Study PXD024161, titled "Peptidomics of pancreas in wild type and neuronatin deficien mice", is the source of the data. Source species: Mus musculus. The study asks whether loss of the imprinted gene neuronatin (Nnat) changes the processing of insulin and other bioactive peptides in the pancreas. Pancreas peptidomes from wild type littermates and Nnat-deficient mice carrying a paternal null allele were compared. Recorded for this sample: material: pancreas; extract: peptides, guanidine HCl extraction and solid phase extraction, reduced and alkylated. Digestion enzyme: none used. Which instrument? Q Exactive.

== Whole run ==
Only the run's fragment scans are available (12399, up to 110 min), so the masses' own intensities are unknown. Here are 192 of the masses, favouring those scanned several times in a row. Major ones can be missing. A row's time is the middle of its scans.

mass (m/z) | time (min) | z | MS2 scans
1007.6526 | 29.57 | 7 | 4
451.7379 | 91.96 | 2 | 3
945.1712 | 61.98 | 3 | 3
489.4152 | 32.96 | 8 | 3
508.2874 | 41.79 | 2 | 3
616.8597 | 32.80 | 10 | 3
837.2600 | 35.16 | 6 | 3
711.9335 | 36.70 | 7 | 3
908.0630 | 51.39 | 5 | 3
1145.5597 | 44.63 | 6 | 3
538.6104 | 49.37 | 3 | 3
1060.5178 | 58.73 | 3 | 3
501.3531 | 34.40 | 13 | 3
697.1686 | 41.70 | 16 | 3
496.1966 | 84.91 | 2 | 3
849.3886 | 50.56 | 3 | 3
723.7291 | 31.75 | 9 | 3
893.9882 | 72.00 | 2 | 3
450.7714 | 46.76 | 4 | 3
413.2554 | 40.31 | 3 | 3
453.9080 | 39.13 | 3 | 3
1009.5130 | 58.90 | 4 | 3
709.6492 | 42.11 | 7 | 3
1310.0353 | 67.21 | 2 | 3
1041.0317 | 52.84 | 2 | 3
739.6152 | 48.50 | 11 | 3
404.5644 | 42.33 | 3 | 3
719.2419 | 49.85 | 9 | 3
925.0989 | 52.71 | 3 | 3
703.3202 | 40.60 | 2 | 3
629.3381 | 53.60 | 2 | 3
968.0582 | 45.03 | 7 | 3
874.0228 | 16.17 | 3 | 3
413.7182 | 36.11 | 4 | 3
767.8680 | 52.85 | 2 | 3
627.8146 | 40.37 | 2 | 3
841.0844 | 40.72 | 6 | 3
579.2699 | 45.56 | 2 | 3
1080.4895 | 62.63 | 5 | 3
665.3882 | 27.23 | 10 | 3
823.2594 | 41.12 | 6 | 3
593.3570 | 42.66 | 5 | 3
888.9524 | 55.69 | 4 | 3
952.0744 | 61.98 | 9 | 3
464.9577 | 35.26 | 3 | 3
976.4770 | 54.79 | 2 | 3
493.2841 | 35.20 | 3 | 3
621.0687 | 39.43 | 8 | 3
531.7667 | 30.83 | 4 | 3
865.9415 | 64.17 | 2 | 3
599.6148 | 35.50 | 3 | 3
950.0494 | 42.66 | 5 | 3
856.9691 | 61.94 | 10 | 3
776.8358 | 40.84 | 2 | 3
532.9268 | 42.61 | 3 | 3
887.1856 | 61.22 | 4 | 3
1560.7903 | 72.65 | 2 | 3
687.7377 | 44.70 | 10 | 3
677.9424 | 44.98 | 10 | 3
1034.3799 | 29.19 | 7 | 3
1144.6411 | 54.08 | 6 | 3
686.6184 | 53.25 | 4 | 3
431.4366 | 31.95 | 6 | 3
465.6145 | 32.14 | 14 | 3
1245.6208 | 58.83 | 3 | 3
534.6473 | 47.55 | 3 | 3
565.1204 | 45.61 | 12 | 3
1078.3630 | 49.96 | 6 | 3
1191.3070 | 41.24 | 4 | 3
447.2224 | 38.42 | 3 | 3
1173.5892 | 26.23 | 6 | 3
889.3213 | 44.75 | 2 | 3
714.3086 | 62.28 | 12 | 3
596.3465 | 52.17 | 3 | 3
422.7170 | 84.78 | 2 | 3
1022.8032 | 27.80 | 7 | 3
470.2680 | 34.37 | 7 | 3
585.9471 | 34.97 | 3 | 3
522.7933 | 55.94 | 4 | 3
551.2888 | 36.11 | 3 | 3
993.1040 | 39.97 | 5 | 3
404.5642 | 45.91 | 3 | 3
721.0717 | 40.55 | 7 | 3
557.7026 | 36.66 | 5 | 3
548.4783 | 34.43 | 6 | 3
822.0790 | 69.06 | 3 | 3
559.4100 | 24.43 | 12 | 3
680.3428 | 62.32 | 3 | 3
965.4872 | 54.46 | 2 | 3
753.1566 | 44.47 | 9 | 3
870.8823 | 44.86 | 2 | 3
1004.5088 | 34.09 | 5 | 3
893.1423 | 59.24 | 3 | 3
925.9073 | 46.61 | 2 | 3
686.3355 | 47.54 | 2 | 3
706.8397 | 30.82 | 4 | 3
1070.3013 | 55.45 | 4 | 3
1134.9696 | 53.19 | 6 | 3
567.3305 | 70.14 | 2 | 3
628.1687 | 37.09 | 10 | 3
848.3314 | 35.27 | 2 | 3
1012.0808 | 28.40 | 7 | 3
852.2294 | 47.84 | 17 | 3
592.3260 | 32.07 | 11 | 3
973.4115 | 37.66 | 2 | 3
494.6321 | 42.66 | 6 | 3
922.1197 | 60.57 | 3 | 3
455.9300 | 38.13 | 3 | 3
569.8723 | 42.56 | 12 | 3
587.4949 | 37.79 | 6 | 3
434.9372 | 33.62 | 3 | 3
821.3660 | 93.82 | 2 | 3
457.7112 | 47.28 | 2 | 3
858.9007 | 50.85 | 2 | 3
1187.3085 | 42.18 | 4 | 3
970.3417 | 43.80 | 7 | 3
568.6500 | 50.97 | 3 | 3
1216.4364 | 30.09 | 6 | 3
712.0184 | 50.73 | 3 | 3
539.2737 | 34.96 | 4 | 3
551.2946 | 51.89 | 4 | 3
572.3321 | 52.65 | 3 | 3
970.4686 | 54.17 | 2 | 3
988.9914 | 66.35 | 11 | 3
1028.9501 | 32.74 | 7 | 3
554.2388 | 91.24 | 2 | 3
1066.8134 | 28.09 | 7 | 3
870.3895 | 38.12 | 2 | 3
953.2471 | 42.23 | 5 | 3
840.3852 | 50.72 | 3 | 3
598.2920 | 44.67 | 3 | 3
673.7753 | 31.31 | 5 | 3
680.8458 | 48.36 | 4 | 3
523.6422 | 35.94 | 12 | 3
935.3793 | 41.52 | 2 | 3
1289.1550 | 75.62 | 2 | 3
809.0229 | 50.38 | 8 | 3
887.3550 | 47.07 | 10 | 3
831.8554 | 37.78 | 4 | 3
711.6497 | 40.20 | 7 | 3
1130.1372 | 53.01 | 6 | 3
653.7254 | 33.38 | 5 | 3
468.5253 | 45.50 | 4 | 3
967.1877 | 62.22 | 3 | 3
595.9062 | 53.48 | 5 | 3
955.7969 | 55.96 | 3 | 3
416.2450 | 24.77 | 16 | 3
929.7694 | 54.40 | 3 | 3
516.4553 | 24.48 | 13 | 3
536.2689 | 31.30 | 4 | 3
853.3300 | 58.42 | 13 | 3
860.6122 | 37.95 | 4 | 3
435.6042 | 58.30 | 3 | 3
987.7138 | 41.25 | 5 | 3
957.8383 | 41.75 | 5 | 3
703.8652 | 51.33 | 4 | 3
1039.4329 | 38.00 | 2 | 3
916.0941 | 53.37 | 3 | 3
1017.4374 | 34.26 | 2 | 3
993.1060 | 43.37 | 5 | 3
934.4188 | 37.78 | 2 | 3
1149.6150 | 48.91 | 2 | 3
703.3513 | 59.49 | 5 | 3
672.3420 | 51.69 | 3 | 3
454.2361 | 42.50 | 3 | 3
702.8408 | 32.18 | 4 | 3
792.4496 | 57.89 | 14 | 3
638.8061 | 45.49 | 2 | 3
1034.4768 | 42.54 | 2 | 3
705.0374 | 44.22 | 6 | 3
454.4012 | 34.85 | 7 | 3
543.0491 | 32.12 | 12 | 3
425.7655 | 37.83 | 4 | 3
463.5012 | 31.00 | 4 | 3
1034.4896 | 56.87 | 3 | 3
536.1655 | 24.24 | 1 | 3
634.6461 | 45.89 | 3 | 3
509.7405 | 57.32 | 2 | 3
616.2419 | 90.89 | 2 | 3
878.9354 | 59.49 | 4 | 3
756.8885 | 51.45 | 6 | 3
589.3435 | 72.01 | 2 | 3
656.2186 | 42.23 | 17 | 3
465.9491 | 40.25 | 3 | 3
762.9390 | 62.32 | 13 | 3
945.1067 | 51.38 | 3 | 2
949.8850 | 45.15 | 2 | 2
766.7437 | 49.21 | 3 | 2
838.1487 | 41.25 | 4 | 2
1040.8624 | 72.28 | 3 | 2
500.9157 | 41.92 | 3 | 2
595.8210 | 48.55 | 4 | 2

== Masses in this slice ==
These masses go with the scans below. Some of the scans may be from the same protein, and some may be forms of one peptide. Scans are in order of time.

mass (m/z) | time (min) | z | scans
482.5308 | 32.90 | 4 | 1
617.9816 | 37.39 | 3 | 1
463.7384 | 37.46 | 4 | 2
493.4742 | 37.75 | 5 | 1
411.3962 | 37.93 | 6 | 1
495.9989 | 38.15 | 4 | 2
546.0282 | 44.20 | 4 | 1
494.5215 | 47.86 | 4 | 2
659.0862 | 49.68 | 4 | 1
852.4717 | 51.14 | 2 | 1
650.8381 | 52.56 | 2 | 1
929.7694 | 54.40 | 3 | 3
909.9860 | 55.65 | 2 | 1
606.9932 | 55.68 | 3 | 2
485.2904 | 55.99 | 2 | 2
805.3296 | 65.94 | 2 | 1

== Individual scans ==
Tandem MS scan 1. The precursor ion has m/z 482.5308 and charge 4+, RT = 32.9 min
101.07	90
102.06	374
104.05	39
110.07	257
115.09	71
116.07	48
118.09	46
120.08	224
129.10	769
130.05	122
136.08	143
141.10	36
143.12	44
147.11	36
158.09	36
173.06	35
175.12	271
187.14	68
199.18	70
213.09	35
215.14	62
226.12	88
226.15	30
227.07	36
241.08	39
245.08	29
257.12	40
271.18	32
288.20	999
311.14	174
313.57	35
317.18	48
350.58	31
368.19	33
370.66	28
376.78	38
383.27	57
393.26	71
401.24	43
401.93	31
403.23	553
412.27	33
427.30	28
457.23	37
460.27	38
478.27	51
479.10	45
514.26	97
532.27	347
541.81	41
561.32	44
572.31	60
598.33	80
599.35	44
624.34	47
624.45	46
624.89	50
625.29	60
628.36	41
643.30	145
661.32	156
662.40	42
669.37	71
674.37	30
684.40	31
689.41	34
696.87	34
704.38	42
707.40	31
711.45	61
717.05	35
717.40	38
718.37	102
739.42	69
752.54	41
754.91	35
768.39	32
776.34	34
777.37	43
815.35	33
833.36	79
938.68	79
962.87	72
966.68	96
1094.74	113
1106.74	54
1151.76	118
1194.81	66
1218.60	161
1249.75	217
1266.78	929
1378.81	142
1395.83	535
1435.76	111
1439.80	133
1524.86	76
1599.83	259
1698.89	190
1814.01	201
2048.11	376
Peak annotations: 288.20 [y2+]; 1266.78 [b11+]; 403.23 [y3+]; 1395.83 [b12+]; 102.06 [imm. E]; 532.27 [y4+]; 175.12 [y1+]; 1249.75 [b11-NH3+]; 1814.01 [y15+]; 661.32 [y5+]; 643.30 [y5-H2O+]; 1378.81 [b12-NH3+]; 1151.76 [b10+]; 1094.74 [b9+]; 514.26 [y4-H2O+]; 966.68 [b8+]; 101.07 [imm. Q]; 938.68 [a8+]; 833.36 [y7+]; 1524.86 [b13+]; 199.18 [a2+]; 187.14 [internal TI-CO]; 215.14 [internal TI]; 383.27 [b3+]; 478.27 [prec-NH3++++]; 624.89 [b11-H2O++]; 624.45 [b5+]; 752.54 [b6+]; 376.78 [b6++]; 227.07 [internal DE-H2O]; 158.09 [y1-NH3+]; 173.06 [internal GD]; 689.41 [b12-H2O++]; 776.34 [y6+]; 815.35 [y7-H2O+]; 271.18 [y2-NH3+]; 245.08 [internal DE]; 427.30 [b7++]
Proposed peptide: LLRIKKTIQGDEEDLR (secure, 99%)
Source protein: Alpha-soluble NSF attachment protein (Napa, Q9DB05)

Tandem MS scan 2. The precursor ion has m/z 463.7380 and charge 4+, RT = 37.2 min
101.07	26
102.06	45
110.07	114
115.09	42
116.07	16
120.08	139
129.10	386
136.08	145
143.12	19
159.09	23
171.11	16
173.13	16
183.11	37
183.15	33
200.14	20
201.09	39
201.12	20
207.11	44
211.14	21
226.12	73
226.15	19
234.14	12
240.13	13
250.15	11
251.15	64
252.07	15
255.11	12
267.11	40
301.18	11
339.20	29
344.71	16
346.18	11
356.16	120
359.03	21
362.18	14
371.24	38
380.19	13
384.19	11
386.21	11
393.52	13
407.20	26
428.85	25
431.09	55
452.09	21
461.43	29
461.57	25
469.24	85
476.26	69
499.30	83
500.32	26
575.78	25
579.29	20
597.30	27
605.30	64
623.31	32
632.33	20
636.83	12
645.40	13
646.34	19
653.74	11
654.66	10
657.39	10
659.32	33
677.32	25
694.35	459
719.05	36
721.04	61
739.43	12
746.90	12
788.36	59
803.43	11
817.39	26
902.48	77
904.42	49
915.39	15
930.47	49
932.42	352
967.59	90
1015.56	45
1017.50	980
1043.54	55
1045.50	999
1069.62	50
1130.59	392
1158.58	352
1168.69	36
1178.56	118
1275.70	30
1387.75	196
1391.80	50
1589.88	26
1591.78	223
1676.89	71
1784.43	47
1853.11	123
Peak annotations: 1045.50 [b10+]; 1017.50 [a10+]; 694.35 [y6+]; 1130.59 [a11+]; 1158.58 [b11+]; 932.42 [b9+]; 356.16 [y3+]; 110.07 [imm. H]; 469.24 [y4+]; 226.12 [y4-H2O++]; 476.26 [internal PQIH]; 788.36 [b7+]; 904.42 [a9+]; 102.06 [imm. E]; 201.09 [y2-H2O+]; 339.20 [internal LPQ]; 597.30 [y5+]; 101.07 [imm. Q]; 677.32 [y6-NH3+]; 915.39 [b9-NH3+]; 362.18 [internal IHE-H2O]; 380.19 [internal IHE]; 255.11 [b2-NH3+]
Proposed peptide: DRSASRDSGLLPQIHEA (probable, 90%)
Source protein: CUB and zona pellucida-like domain-containing protein 1 (Cuzd1, P70412)

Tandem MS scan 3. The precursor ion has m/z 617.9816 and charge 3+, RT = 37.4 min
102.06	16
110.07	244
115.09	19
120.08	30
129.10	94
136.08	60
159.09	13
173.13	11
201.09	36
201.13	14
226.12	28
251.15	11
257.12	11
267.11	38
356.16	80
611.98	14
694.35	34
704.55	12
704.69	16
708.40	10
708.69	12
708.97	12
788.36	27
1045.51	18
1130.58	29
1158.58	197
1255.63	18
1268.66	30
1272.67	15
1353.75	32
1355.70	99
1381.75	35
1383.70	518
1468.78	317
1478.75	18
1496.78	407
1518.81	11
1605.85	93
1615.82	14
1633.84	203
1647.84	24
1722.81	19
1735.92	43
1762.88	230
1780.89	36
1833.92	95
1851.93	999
The same neutral mass as scan 2, at another charge and at about the same time. Shared peaks include that scan's b7+, b10+, b11+, y3+ and y6+.
Peak annotations: 1851.93 [prec+]; 1383.70 [b13+]; 1496.78 [b14+]; 1468.78 [a14+]; 110.07 [imm. H]; 1762.88 [b16+]; 1633.84 [b15+]; 1158.58 [b11+]; 1355.70 [a13+]; 1605.85 [a15+]; 356.16 [y3+]; 267.11 [internal HE]; 201.09 [y2-H2O+]; 694.35 [y6+]; 1130.58 [a11+]; 226.12 [y4-H2O++]; 788.36 [b7+]; 1255.63 [b12+]; 1045.51 [b10+]; 102.06 [imm. E]; 1615.82 [b15-H2O+]; 611.98 [prec-H2O+++]; 251.15 [internal IH]
Proposed peptide: DRSASRDSGLLPQIHEA (secure, 99%)
Source protein: CUB and zona pellucida-like domain-containing protein 1 (Cuzd1, P70412)

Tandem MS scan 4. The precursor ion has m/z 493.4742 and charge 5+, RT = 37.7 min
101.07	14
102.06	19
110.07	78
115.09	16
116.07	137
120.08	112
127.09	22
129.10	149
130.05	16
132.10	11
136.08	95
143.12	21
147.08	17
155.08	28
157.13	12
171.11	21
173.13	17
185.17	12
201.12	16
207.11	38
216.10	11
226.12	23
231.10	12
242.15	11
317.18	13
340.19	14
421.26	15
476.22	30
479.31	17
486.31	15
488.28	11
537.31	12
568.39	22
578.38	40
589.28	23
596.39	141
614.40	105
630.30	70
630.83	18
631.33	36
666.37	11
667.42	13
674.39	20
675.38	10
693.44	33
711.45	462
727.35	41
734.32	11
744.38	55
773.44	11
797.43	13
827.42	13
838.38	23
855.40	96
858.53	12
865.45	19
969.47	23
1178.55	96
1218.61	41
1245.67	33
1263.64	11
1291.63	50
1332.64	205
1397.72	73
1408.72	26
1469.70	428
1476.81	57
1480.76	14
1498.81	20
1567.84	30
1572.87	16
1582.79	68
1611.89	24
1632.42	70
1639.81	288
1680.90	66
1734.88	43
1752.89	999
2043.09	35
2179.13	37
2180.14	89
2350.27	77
Peak annotations: 1752.89 [b15+]; 711.45 [y6+]; 596.39 [y5-H2O+]; 116.07 [y1+]; 120.08 [imm. F]; 614.40 [y5+]; 2180.14 [y18+]; 110.07 [imm. H]; 2350.27 [y20+]; 1734.88 [b15-H2O+]; 2043.09 [y17+]; 693.44 [y6-H2O+]; 171.11 [b2+]; 143.12 [a2+]; 421.26 [b4+]; 486.31 [y4+]; 101.07 [imm. Q]; 773.44 [b7-NH3+]
Proposed peptide: LGLHNVRQTSMFPRDPKRLTP (probable, 90%)
Source protein: Aspartate--tRNA ligase, cytoplasmic (Dars1, Q922B2)

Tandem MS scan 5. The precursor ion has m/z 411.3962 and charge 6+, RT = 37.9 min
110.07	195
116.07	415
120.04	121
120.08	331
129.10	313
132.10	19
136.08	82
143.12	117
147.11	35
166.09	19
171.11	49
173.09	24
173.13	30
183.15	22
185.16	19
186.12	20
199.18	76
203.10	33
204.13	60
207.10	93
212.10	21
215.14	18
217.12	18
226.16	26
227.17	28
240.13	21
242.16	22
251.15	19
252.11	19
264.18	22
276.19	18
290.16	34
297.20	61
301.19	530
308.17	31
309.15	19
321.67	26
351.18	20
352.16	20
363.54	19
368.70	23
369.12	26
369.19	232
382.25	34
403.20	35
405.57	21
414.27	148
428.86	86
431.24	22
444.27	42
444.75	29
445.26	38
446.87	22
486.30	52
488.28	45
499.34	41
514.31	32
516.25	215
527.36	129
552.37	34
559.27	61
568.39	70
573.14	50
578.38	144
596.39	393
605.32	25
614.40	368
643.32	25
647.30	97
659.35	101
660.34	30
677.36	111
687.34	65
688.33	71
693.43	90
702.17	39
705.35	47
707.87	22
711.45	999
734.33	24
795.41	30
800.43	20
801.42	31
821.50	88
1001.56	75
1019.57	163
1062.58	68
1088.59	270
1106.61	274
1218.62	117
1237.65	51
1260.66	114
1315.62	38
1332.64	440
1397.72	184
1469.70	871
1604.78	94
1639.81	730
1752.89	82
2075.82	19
Same neutral mass as scan 4, at another charge and at about the same time. Shared peaks include scan 4's b2+, b15+, y1+, y4+, y5+ and y6+.
Peak annotations: 711.45 [y6+]; 116.07 [y1+]; 596.39 [y5-H2O+]; 614.40 [y5+]; 120.08 [imm. F]; 1106.61 [b10+]; 1088.59 [b10-H2O+]; 369.19 [internal PRD]; 516.25 [internal FPRD]; 110.07 [imm. H]; 1019.57 [b9+]; 143.12 [a2+]; 693.43 [y6-H2O+]; 1752.89 [b15+]; 1001.56 [b9-H2O+]; 486.30 [y4+]; 1237.65 [b11+]; 171.11 [b2+]; 499.34 [internal KRLT]; 382.25 [internal PKR]; 308.17 [internal GLH]; 351.18 [internal HNV]; 217.12 [y2+]
Proposed peptide: LGLHNVRQTSMFPRDPKRLTP (probable, 90%)
Source protein: Aspartate--tRNA ligase, cytoplasmic (Dars1, Q922B2)

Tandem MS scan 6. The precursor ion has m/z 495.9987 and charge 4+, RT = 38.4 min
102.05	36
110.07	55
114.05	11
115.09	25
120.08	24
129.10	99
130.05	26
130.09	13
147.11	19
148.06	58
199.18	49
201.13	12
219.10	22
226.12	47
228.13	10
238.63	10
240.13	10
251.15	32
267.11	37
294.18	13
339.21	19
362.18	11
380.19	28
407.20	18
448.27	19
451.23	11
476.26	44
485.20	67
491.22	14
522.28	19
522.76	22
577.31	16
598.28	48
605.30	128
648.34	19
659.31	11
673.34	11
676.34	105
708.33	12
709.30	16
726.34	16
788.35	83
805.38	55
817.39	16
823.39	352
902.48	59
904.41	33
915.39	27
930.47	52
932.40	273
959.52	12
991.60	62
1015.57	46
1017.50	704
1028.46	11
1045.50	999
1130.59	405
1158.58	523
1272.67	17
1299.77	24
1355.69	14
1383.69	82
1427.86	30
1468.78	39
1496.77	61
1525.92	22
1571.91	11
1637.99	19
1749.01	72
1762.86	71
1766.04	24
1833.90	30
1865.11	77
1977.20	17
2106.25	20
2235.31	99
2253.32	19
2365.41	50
Against scan 3, this peptide measures about 129.04 Da heavier. The peaks in common include that scan's b10+, b11+, b13+, b14+ and b16+. Shifted by that mass: that scan's y3+ to 485.20 (y4+ here), y6+ to 823.39 (y7+ here).
Peak annotations: 1045.50 [b10+]; 1017.50 [a10+]; 1158.58 [b11+]; 1130.59 [a11+]; 823.39 [y7+]; 932.40 [b9+]; 605.30 [internal PQIHE]; 676.34 [internal PQIHEA]; 1383.69 [b13+]; 1762.86 [b16+]; 485.20 [y4+]; 1496.77 [b14+]; 148.06 [y1+]; 805.38 [y7-H2O+]; 110.07 [imm. H]; 598.28 [y5+]; 226.12 [internal PQ]; 476.26 [internal PQIH]; 1468.78 [a14+]; 267.11 [internal HE]; 102.05 [imm. E]; 904.41 [a9+]; 251.15 [internal IH]; 1833.90 [b17+]; 380.19 [internal IHE]; 915.39 [b9-NH3+]; 130.05 [y1-H2O+]; 219.10 [y2+]; 726.34 [y6+]; 1355.69 [a13+]; 708.33 [y6-H2O+]; 362.18 [internal IHE-H2O]; 673.34 [b6+]; 451.23 [internal IHEA]; 1028.46 [b10-NH3+]
Proposed peptide: DRSASRDSGLLPQIHEAE (secure, 99%)
Source protein: CUB and zona pellucida-like domain-containing protein 1 (Cuzd1, P70412)

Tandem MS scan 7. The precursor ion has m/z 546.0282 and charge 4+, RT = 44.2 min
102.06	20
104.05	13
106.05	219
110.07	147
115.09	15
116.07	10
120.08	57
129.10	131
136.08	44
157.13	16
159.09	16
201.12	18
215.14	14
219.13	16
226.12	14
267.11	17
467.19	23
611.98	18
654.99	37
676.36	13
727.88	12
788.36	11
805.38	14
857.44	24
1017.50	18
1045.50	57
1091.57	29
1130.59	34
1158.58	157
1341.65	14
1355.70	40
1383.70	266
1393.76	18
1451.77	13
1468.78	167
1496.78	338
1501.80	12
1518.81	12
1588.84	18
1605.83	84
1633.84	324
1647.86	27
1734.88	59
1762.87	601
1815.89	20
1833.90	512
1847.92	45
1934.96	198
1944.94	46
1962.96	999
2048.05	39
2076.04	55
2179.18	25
Relative to scan 6, this peptide measures about 200.12 Da heavier. Recurring here: that scan's b10+, b11+, b13+, b14+, b16+ and b17+.
Peak annotations: 1962.96 [b18+]; 1762.87 [b16+]; 1833.90 [b17+]; 1496.78 [b14+]; 1633.84 [b15+]; 1383.70 [b13+]; 106.05 [y1+]; 1934.96 [a18+]; 1468.78 [a14+]; 1158.58 [b11+]; 110.07 [imm. H]; 1605.83 [a15+]; 1734.88 [y16-NH3+]; 1045.50 [b10+]; 2076.04 [b19+]; 1944.94 [b18-H2O+]; 1355.70 [a13+]; 2048.05 [y19-H2O+]; 654.99 [b18+++]; 1130.59 [a11+]; 1647.86 [y15-NH3+]; 467.19 [internal HEAE]; 102.06 [imm. E]; 1815.89 [b17-H2O+]; 611.98 [b17+++]; 1017.50 [a10+]; 201.12 [y2-H2O+]; 267.11 [internal HE]; 219.13 [y2+]; 226.12 [internal PQ]; 788.36 [b7+]
Proposed peptide: DRSASRDSGLLPQIHEAEIS (secure, 99%)
Source protein: CUB and zona pellucida-like domain-containing protein 1 (Cuzd1, P70412)

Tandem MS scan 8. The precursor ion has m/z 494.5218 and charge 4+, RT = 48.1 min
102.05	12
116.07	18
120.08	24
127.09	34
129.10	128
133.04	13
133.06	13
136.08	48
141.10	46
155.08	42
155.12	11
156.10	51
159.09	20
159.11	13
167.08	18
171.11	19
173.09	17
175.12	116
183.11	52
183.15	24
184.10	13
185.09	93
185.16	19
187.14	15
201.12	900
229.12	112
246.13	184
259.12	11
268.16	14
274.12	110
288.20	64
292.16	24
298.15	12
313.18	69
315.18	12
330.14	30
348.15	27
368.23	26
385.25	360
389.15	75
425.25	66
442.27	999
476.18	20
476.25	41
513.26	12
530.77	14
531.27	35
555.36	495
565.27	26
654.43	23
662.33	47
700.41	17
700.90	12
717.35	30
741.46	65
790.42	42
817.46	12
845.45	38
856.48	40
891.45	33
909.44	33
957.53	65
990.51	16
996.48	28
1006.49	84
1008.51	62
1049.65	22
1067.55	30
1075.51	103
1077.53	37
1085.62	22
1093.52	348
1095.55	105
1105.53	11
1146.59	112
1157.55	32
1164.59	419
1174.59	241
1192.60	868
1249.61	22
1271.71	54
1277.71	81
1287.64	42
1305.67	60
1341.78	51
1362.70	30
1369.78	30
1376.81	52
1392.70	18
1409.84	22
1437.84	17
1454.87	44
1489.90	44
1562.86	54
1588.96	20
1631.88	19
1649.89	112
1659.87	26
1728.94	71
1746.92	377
Peak annotations: 442.27 [y4+]; 201.12 [a2+]; 555.36 [y5+]; 385.25 [y3+]; 175.12 [y1+]; 229.12 [b2+]; 1649.89 [y14+]; 185.09 [internal PS]; 1728.94 [y15-H2O+]; 425.25 [y4-NH3+]; 741.46 [y7+]; 957.53 [y9+]; 288.20 [y2+]; 1562.86 [y13+]; 1271.71 [y11+]; 136.08 [imm. Y]; 662.33 [internal PSYKW]; 155.08 [internal GP]; 790.42 [internal PSYKWK]; 476.25 [internal PSYK]; 856.48 [y8+]; 127.09 [internal GP-CO]; 330.14 [internal PSY-H2O]; 348.15 [internal PSY]; 368.23 [y3-NH3+]; 565.27 [internal SYKW]; 292.16 [internal YK]; 1085.62 [y10+]; 159.09 [imm. W]; 171.11 [internal IG]; 1631.88 [y14-H2O+]; 167.08 [internal PS-H2O]; 268.16 [internal IGP]; 315.18 [internal KW]
Proposed peptide: DIPSYKWKTDSVIGPIR (secure, 99%)
Source protein: CUB and zona pellucida-like domain-containing protein 1 (Cuzd1, P70412)

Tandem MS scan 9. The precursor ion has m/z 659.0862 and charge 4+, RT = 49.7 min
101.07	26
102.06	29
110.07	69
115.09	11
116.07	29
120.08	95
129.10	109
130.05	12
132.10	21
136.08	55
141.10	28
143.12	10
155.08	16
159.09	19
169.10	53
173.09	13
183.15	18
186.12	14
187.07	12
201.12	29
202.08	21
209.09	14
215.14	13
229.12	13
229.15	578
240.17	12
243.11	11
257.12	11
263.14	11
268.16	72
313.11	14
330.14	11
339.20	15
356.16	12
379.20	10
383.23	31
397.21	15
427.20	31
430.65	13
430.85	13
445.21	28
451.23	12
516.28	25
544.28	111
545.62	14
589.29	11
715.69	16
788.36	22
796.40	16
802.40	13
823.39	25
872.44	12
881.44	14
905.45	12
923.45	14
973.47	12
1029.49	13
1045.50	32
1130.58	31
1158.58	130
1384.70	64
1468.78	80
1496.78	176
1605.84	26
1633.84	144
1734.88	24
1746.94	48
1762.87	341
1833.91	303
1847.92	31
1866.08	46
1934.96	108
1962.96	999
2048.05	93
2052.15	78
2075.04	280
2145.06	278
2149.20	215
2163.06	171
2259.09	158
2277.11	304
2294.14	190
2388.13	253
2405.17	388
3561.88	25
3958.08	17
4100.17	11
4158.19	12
Against scan 7, the neutral mass is about 452.23 Da heavier. Recurring here: scan 7's b7+, b10+, b11+, b14+, b15+, b16+, b17+ and b18+.
Peak annotations: 1962.96 [b18+]; 229.15 [y2+]; 2405.17 [b22+]; 1762.87 [b16+]; 2277.11 [b21+]; 1833.91 [b17+]; 2145.06 [b20-H2O+]; 2388.13 [b22-NH3+]; 1496.78 [b14+]; 2163.06 [b20+]; 2259.09 [b21-H2O+]; 1633.84 [b15+]; 1158.58 [b11+]; 1934.96 [a18+]; 1468.78 [a14+]; 110.07 [imm. H]; 1045.50 [b10+]; 427.20 [internal SNQP]; 1130.58 [a11+]; 201.12 [internal IS]; 102.06 [imm. E]; 1605.84 [a15+]; 1734.88 [a16+]; 788.36 [b7+]; 202.08 [internal SN]; 132.10 [y1+]; 339.20 [y3-H2O+]; 802.40 [b22+++]; 973.47 [b18-NH3++]; 451.23 [internal IHEA]; 330.14 [internal SNQ]; 243.11 [internal NQ]
Proposed peptide: DRSASRDSGLLPQIHEAEISNQPL (secure, 99%)
Source protein: CUB and zona pellucida-like domain-containing protein 1 (Cuzd1, P70412)

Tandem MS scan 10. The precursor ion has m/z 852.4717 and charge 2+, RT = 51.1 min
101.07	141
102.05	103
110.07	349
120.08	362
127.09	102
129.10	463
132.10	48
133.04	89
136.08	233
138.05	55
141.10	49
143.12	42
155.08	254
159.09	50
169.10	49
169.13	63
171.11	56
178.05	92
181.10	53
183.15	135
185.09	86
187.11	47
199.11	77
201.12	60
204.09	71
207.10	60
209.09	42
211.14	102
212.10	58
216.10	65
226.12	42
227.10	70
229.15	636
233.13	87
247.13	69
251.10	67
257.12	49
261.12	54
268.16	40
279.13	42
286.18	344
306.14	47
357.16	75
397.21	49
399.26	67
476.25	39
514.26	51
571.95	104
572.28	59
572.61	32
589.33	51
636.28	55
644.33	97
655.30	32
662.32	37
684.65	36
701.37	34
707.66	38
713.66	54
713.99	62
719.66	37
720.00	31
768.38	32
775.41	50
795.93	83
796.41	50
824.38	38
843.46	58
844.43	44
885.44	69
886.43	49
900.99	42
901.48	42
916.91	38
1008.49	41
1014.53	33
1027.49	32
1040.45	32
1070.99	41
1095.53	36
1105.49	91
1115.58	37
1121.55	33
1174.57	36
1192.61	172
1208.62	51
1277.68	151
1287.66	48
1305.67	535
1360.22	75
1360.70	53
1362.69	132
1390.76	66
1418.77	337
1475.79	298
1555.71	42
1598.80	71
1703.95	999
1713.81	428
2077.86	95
Peak annotations: 229.15 [y2+]; 1305.67 [b11+]; 286.18 [y3+]; 1418.77 [b12+]; 1475.79 [b13+]; 136.08 [imm. Y]; 1277.68 [a11+]; 183.15 [a2+]; 211.14 [b2+]; 644.33 [b11-H2O++]; 795.93 [y14++]; 399.26 [y4+]; 1390.76 [a12+]; 843.46 [prec-H2O++]; 589.33 [b5+]; 159.09 [imm. W]; 775.41 [b6+]; 132.10 [y1+]; 1287.66 [b11-H2O+]; 268.16 [y3-H2O+]; 476.25 [internal PSYK]; 701.37 [b12-NH3++]
Proposed peptide: IPSYKWKTDSVIGPI (secure, 99%)
Source protein: CUB and zona pellucida-like domain-containing protein 1 (Cuzd1, P70412)

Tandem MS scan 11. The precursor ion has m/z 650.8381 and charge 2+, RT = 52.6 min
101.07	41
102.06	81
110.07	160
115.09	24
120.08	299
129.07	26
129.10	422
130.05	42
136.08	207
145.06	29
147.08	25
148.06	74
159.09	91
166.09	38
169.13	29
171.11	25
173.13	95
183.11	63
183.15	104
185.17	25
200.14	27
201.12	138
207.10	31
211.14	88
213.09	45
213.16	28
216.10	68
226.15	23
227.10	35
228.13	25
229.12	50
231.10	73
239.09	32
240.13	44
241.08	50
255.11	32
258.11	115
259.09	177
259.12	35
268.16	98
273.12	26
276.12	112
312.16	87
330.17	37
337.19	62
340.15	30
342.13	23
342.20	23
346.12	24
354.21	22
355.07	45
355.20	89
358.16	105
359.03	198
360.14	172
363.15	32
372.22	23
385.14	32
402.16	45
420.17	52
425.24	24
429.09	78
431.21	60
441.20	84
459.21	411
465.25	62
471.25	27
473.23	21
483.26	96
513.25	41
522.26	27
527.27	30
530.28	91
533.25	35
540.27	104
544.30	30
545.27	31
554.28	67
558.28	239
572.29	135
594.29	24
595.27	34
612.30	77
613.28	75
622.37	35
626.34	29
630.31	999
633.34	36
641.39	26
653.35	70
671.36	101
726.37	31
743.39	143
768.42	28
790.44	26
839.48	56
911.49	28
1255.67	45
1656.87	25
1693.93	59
Peak annotations: 630.31 [y6+]; 459.21 [b4+]; 558.28 [b5+]; 259.09 [y2-NH3+]; 360.14 [internal TEE]; 743.39 [y7+]; 201.12 [b2+]; 258.11 [y2-H2O+]; 276.12 [y2+]; 358.16 [internal EEV]; 540.27 [b5-H2O+]; 183.15 [internal IP-CO]; 671.36 [b6+]; 268.16 [internal PLG]; 483.26 [internal PLGSQ]; 173.13 [a2+]; 530.28 [a5+]; 355.20 [internal PLGS]; 211.14 [internal IP]; 312.16 [b3-H2O+]; 441.20 [b4-H2O+]; 102.06 [imm. E]; 612.30 [y6-H2O+]; 613.28 [y6-NH3+]; 148.06 [y1+]; 231.10 [internal TE]; 653.35 [b6-H2O+]; 216.10 [internal SQ]; 183.11 [b2-H2O+]; 431.21 [a4+]; 420.17 [y4+]; 229.12 [internal EV]; 402.16 [y4-H2O+]; 213.09 [internal TE-H2O]; 130.05 [y1-H2O+]; 330.17 [b3+]; 533.25 [y5+]; 255.11 [internal GSQ-H2O]; 363.15 [y3+]; 340.15 [internal EEV-H2O]; 145.06 [internal GS]; 213.16 [internal VI]; 768.42 [b7+]; 471.25 [internal EEVI]; 273.12 [internal GSQ]; 171.11 [internal LG]; 185.17 [internal VI-CO]; 346.12 [y3-NH3+]; 342.13 [internal TEE-H2O]; 342.20 [internal EVI]
Proposed peptide: VTEEVIPLGSQE (secure, 99%)
Source protein: Eukaryotic translation initiation factor 3 subunit B (Eif3b, Q8JZQ9)

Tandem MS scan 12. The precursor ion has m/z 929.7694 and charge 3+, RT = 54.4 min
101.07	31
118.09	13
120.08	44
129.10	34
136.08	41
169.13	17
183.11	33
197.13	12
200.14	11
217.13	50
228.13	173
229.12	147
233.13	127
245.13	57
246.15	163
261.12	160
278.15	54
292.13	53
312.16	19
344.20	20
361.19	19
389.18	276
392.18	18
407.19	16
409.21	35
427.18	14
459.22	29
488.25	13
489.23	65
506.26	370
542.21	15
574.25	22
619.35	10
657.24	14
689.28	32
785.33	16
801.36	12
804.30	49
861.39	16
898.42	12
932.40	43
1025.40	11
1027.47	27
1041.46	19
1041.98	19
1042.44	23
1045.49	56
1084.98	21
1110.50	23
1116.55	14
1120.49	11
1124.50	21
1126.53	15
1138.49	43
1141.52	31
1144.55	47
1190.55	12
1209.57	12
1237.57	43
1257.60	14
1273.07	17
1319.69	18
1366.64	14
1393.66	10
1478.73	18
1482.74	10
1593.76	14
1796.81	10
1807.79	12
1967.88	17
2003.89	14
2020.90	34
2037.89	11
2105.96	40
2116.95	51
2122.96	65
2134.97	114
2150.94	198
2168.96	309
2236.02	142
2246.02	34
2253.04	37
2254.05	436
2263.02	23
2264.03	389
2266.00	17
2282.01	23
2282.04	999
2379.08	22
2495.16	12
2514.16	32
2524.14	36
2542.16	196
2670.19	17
Peak annotations: 2282.04 [b20+]; 2254.05 [a20+]; 2264.03 [b20-H2O+]; 506.26 [y4+]; 2168.96 [b19+]; 389.18 [internal PYQ]; 2150.94 [b19-H2O+]; 2542.16 [b22+]; 228.13 [y2-H2O+]; 246.15 [y2+]; 261.12 [internal PY]; 229.12 [y2-NH3+]; 233.13 [internal PY-CO]; 489.23 [y4-NH3+]; 245.13 [b2+]; 1045.49 [b9+]; 292.13 [internal YQ]; 217.13 [a2+]; 804.30 [b7+]; 1144.55 [b10+]; 120.08 [imm. F]; 932.40 [b8+]; 136.08 [imm. Y]; 2524.14 [b22-H2O+]; 409.21 [y3+]; 689.28 [b6+]; 2514.16 [a22+]; 1141.52 [b20++]; 459.22 [b4+]; 1027.47 [b9-H2O+]; 574.25 [b5+]; 2379.08 [b21+]; 1084.98 [b19++]; 344.20 [b3+]; 1041.46 [b18++]; 312.16 [internal PVD]; 392.18 [y3-NH3+]; 1967.88 [b17+]; 169.13 [internal PV-CO]; 2670.19 [b23+]; 542.21 [internal PVDDD]; 1126.53 [b10-H2O+]; 657.24 [internal PVDDDD]; 1366.64 [y11+]; 1116.55 [a10+]; 427.18 [internal PVDD]; 118.09 [y1+]; 488.25 [y4-H2O+]; 197.13 [internal PV]; 619.35 [y5+]
Proposed peptide: FPVDDDDKIVGGYTC(+57.02)RENSIPYQV (secure, 99%)
Source protein: Trypsin-5 (Try5, Q9QUK9)

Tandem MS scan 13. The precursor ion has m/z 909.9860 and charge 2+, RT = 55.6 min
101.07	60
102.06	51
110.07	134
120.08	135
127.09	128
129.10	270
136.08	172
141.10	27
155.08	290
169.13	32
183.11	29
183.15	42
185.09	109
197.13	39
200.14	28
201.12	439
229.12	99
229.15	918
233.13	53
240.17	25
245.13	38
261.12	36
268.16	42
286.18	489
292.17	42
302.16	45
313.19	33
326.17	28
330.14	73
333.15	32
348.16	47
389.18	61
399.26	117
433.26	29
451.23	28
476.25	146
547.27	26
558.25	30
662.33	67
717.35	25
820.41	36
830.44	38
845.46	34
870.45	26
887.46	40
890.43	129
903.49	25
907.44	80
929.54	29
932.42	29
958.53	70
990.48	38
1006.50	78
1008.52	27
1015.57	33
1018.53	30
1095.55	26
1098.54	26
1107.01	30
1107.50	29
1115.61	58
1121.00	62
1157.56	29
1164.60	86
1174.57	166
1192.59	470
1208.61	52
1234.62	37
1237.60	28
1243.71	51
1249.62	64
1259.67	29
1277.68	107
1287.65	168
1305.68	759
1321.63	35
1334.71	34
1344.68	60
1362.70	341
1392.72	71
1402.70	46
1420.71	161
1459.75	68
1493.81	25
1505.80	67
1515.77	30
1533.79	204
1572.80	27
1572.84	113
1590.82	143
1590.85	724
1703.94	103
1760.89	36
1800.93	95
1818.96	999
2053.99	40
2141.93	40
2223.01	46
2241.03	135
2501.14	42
Against scan 10, this peptide measures about 115.03 Da heavier. The peaks in common include scan 10's y2+, y3+ and y4+. Shifted by that mass: scan 10's b2+ to 326.17 (b3+ here), b6+ to 890.43 (b7+ here), b11+ to 1420.71 (b12+ here), b12+ to 1533.79 (b13+ here), b13+ to 1590.82 (b14+ here).
Peak annotations: 1818.96 [prec+]; 229.15 [y2+]; 1590.85 [y14+]; 286.18 [y3+]; 201.12 [a2+]; 1533.79 [b13+]; 136.08 [imm. Y]; 1420.71 [b12+]; 476.25 [internal PSYK]; 1590.82 [b14+]; 890.43 [b7+]; 399.26 [y4+]; 1572.84 [y14-H2O+]; 1703.94 [y15+]; 229.12 [b2+]; 330.14 [internal PSY-H2O]; 1392.72 [a12+]; 1505.80 [a13+]; 662.33 [internal PSYKW]; 1115.61 [y10+]; 1243.71 [y11+]; 348.16 [internal PSY]; 1402.70 [b12-H2O+]; 268.16 [y3-H2O+]; 1234.62 [b10+]; 1321.63 [b11+]; 558.25 [b5-H2O+]; 1018.53 [b8+]; 1515.77 [b13-H2O+]; 929.54 [y9+]; 326.17 [b3+]; 1572.80 [b14-H2O+]; 1493.81 [y13+]
Proposed peptide: DIPSYKWKTDSVIGPI (secure, 99%)
Source protein: CUB and zona pellucida-like domain-containing protein 1 (Cuzd1, P70412)

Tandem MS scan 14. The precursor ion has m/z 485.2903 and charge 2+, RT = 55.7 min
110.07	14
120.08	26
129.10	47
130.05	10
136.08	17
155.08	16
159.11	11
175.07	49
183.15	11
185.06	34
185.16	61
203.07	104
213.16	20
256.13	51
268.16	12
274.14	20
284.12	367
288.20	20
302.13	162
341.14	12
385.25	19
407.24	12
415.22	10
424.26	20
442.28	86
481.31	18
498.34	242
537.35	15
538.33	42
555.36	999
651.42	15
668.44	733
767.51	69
Peak annotations: 555.36 [y5+]; 668.44 [y6+]; 284.12 [b3-H2O+]; 498.34 [y4+]; 302.13 [b3+]; 203.07 [b2+]; 767.51 [y7+]; 185.16 [internal VI-CO]; 175.07 [a2+]; 538.33 [y5-NH3+]; 185.06 [b2-H2O+]; 274.14 [a3+]; 424.26 [internal GPIR]; 288.20 [y2+]; 213.16 [internal VI]; 481.31 [y4-NH3+]; 155.08 [internal GP]; 651.42 [y6-NH3+]; 268.16 [internal IGP]; 415.22 [b4+]
Proposed peptide: DSVIGPIRL (secure, 99%)
Source protein: CUB and zona pellucida-like domain-containing protein 1 (Cuzd1, P70412)

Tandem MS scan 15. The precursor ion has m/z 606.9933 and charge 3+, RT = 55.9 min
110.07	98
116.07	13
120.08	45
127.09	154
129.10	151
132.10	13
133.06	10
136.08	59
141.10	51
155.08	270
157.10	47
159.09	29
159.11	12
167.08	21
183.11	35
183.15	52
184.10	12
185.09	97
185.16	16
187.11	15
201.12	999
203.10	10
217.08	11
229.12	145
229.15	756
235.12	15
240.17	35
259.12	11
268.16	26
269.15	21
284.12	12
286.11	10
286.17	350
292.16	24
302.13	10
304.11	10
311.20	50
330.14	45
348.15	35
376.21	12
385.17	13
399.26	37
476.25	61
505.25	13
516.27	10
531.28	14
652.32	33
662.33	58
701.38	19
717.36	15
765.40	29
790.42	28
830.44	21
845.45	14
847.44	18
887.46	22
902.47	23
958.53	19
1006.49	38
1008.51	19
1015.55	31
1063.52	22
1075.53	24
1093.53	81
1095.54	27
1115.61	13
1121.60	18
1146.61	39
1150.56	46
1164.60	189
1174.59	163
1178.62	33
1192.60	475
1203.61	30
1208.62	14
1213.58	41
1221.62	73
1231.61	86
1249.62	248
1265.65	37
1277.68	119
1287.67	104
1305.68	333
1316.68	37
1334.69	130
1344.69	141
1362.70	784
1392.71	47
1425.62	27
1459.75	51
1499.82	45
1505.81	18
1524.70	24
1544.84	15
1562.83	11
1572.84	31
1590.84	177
Same neutral mass as scan 13, at another charge and at about the same time. Recurring here: that scan's b2+, y2+, y3+, y4+ and y10+.
Peak annotations: 201.12 [a2+]; 229.15 [y2+]; 286.17 [y3+]; 229.12 [b2+]; 476.25 [internal PSYK]; 136.08 [imm. Y]; 662.33 [internal PSYKW]; 330.14 [internal PSY-H2O]; 399.26 [y4+]; 348.15 [internal PSY]; 652.32 [b11-H2O++]; 1572.84 [y14-H2O+]; 159.09 [imm. W]; 790.42 [internal PSYKWK]; 268.16 [y3-H2O+]; 132.10 [y1+]; 1115.61 [y10+]; 284.12 [internal DSV-H2O]; 304.11 [internal TDS]; 302.13 [internal DSV]
Proposed peptide: DIPSYKWKTDSVIGPI (probable, 90%)
Source protein: CUB and zona pellucida-like domain-containing protein 1 (Cuzd1, P70412)

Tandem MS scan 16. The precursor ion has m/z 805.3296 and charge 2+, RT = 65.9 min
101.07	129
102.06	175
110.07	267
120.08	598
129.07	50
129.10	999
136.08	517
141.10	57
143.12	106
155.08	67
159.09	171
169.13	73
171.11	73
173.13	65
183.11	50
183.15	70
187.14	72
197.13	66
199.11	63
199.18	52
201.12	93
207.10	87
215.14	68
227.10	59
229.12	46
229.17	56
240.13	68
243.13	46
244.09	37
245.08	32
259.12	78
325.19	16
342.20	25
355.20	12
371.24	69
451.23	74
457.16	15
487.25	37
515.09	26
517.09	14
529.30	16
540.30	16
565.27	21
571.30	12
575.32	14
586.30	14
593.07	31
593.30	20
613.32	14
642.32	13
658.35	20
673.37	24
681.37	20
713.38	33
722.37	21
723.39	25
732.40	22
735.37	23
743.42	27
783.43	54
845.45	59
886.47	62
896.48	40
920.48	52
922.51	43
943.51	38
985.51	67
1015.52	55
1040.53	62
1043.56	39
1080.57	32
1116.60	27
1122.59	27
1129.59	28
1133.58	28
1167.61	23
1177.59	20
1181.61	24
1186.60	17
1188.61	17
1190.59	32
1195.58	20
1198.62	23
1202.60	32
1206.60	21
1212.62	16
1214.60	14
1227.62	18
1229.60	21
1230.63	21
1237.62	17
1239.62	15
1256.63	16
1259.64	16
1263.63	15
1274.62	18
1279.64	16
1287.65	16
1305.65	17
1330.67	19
Peak annotations: no ion series assigned
Proposed peptide: not identified

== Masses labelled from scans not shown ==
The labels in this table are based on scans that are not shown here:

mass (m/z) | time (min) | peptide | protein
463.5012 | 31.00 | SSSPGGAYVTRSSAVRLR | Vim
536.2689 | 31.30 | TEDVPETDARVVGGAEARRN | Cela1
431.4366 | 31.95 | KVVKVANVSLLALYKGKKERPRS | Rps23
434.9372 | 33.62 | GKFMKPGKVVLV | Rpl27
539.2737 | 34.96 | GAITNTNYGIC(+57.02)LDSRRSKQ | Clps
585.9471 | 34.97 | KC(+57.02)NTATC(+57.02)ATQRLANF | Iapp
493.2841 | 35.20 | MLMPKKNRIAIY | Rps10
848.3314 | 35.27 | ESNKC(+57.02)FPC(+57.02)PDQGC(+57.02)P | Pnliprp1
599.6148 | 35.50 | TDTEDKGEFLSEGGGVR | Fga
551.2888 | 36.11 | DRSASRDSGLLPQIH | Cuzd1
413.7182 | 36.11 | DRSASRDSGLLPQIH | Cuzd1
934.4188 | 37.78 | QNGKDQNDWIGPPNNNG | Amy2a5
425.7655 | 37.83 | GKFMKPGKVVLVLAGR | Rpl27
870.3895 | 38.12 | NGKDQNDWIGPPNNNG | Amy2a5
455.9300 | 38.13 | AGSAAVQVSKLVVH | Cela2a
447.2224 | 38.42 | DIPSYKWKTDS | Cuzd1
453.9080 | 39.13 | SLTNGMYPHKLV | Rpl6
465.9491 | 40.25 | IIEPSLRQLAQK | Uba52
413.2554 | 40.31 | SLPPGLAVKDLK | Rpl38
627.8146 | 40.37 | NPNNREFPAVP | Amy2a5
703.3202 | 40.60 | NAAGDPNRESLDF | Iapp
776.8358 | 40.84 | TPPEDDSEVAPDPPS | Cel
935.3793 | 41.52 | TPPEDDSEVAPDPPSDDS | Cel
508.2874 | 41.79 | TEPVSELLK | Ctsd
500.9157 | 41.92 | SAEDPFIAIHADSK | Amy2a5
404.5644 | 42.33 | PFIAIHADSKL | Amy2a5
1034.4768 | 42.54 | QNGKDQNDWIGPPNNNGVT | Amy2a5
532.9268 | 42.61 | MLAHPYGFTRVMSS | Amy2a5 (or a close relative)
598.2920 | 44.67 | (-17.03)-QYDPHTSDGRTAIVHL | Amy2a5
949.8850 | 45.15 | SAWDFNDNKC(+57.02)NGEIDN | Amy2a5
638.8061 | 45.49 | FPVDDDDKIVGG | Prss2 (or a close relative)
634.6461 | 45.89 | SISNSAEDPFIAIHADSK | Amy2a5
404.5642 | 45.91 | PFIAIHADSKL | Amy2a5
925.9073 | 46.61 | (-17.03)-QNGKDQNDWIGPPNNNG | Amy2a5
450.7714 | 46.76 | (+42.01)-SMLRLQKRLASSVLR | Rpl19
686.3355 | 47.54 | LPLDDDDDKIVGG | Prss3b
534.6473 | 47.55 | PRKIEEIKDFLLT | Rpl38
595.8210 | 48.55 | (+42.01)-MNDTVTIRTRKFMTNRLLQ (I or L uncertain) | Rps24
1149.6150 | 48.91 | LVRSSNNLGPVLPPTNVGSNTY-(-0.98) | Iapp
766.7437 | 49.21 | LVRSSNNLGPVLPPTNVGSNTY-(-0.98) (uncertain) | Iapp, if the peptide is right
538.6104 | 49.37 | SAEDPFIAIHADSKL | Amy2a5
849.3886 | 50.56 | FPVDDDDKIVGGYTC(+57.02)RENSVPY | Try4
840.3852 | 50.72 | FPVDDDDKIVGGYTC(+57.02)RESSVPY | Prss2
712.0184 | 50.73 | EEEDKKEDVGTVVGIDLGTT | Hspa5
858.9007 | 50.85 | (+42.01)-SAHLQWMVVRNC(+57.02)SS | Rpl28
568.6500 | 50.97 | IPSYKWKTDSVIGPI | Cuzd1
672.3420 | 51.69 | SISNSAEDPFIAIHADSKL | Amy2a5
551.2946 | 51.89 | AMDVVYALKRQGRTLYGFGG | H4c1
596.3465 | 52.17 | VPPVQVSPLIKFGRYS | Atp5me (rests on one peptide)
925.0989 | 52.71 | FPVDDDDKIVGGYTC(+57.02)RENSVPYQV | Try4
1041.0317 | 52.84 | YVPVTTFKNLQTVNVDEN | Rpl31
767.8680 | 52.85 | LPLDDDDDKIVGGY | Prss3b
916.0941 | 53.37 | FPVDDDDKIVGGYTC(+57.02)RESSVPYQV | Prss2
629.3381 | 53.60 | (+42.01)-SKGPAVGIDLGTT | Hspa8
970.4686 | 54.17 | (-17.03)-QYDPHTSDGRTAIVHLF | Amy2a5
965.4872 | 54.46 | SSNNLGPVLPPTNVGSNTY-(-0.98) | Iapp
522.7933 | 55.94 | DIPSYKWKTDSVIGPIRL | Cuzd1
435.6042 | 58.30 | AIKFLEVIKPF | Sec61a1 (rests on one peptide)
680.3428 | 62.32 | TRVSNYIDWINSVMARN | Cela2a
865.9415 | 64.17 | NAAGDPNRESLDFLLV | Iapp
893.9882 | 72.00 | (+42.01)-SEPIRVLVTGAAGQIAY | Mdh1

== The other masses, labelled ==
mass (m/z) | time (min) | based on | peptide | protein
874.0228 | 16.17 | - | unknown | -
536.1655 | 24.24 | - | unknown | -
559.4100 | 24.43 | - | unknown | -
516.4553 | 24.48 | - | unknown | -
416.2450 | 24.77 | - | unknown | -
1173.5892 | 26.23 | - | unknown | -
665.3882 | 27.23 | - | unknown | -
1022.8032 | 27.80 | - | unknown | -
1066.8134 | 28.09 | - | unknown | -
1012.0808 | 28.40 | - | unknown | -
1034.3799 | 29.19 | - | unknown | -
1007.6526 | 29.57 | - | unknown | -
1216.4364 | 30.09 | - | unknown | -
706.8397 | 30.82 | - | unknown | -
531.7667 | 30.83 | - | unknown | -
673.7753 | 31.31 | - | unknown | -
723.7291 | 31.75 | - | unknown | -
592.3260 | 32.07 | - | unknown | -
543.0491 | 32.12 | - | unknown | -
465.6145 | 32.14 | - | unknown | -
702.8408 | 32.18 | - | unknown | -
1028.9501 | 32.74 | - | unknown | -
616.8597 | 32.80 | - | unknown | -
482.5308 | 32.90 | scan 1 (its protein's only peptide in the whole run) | LLRIKKTIQGDEEDLR | Napa (rests on one peptide)
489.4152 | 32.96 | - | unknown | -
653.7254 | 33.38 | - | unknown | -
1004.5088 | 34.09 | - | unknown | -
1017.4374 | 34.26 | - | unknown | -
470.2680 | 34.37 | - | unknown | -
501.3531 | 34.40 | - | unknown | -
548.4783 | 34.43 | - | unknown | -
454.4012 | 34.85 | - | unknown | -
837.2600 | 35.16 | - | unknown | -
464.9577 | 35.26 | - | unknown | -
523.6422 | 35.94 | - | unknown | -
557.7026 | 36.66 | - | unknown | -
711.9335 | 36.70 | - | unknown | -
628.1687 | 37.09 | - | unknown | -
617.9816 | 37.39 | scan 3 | DRSASRDSGLLPQIHEA | Cuzd1
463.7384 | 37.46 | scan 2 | DRSASRDSGLLPQIHEA | Cuzd1
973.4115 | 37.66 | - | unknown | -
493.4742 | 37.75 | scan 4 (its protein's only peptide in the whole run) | LGLHNVRQTSMFPRDPKRLTP | Dars1 (rests on one peptide)
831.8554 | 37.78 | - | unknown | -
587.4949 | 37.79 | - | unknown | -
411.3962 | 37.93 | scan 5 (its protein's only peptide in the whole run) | LGLHNVRQTSMFPRDPKRLTP | Dars1 (rests on one peptide)
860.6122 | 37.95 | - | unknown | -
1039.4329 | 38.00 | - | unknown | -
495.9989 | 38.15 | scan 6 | DRSASRDSGLLPQIHEAE | Cuzd1
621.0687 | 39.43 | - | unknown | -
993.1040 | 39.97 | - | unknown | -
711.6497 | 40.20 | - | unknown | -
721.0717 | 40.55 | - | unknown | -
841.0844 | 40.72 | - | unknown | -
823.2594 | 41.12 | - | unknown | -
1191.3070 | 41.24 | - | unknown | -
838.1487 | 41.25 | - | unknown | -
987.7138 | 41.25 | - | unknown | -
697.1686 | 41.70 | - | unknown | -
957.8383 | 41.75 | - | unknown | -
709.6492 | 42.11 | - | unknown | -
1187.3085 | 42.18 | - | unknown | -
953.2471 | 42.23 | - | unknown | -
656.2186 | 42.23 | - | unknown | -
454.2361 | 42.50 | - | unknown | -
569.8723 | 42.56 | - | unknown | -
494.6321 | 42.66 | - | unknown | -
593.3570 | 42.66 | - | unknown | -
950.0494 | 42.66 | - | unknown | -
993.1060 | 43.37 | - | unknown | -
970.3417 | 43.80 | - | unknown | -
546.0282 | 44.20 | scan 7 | DRSASRDSGLLPQIHEAEIS | Cuzd1
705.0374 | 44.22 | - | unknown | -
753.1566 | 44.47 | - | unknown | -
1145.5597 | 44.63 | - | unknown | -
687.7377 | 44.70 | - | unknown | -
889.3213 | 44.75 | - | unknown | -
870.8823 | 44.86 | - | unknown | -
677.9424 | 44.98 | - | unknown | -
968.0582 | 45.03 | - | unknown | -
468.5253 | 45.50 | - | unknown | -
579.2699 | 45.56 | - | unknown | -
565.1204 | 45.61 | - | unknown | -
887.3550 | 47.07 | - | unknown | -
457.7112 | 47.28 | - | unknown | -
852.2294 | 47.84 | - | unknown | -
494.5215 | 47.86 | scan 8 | DIPSYKWKTDSVIGPIR | Cuzd1
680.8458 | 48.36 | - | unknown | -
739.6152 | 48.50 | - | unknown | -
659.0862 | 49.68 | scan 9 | DRSASRDSGLLPQIHEAEISNQPL | Cuzd1
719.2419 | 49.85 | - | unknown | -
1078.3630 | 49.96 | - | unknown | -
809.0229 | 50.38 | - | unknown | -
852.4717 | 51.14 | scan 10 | IPSYKWKTDSVIGPI | Cuzd1
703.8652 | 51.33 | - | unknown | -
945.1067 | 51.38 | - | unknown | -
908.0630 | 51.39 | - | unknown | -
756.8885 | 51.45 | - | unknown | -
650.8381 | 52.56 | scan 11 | VTEEVIPLGSQE | Eif3b
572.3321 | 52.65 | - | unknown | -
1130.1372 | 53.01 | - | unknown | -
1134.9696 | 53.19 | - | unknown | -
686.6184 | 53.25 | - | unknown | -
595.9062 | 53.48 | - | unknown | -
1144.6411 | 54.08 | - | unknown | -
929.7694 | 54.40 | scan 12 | FPVDDDDKIVGGYTC(+57.02)RENSIPYQV | Try5
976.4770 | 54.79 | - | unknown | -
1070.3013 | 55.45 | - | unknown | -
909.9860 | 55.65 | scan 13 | DIPSYKWKTDSVIGPI | Cuzd1
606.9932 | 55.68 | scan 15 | DIPSYKWKTDSVIGPI | Cuzd1
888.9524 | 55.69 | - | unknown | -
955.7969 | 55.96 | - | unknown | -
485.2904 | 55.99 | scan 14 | DSVIGPIRL | Cuzd1
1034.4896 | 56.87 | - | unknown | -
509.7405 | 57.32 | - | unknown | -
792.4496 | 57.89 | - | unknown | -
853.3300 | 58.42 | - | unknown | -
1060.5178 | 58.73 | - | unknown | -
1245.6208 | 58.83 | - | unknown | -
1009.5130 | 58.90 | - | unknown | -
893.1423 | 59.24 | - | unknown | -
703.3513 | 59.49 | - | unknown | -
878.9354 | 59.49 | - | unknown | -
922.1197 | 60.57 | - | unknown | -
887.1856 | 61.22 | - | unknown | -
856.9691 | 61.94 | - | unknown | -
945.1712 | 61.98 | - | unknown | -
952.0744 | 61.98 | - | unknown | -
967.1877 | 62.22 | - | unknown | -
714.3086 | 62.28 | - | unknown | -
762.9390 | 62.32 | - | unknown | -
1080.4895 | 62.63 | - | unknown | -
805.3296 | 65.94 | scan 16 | unknown | -
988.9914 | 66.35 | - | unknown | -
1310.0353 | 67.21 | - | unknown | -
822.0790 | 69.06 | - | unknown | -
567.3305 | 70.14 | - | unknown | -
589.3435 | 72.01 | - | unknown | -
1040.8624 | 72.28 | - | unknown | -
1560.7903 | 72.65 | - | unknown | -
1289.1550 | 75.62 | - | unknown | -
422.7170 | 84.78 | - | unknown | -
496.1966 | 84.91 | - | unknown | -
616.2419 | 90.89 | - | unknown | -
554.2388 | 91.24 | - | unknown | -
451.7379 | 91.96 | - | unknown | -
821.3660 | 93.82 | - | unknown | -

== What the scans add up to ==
- Scans 2, 3, 6, 7, 8, 9, 10, 13, 14 and 15: 8 peptides of CUB and zona pellucida-like domain-containing protein 1 (Cuzd1, P70412). These scans cover residues 523-540 and 543-566 of its 607 residues.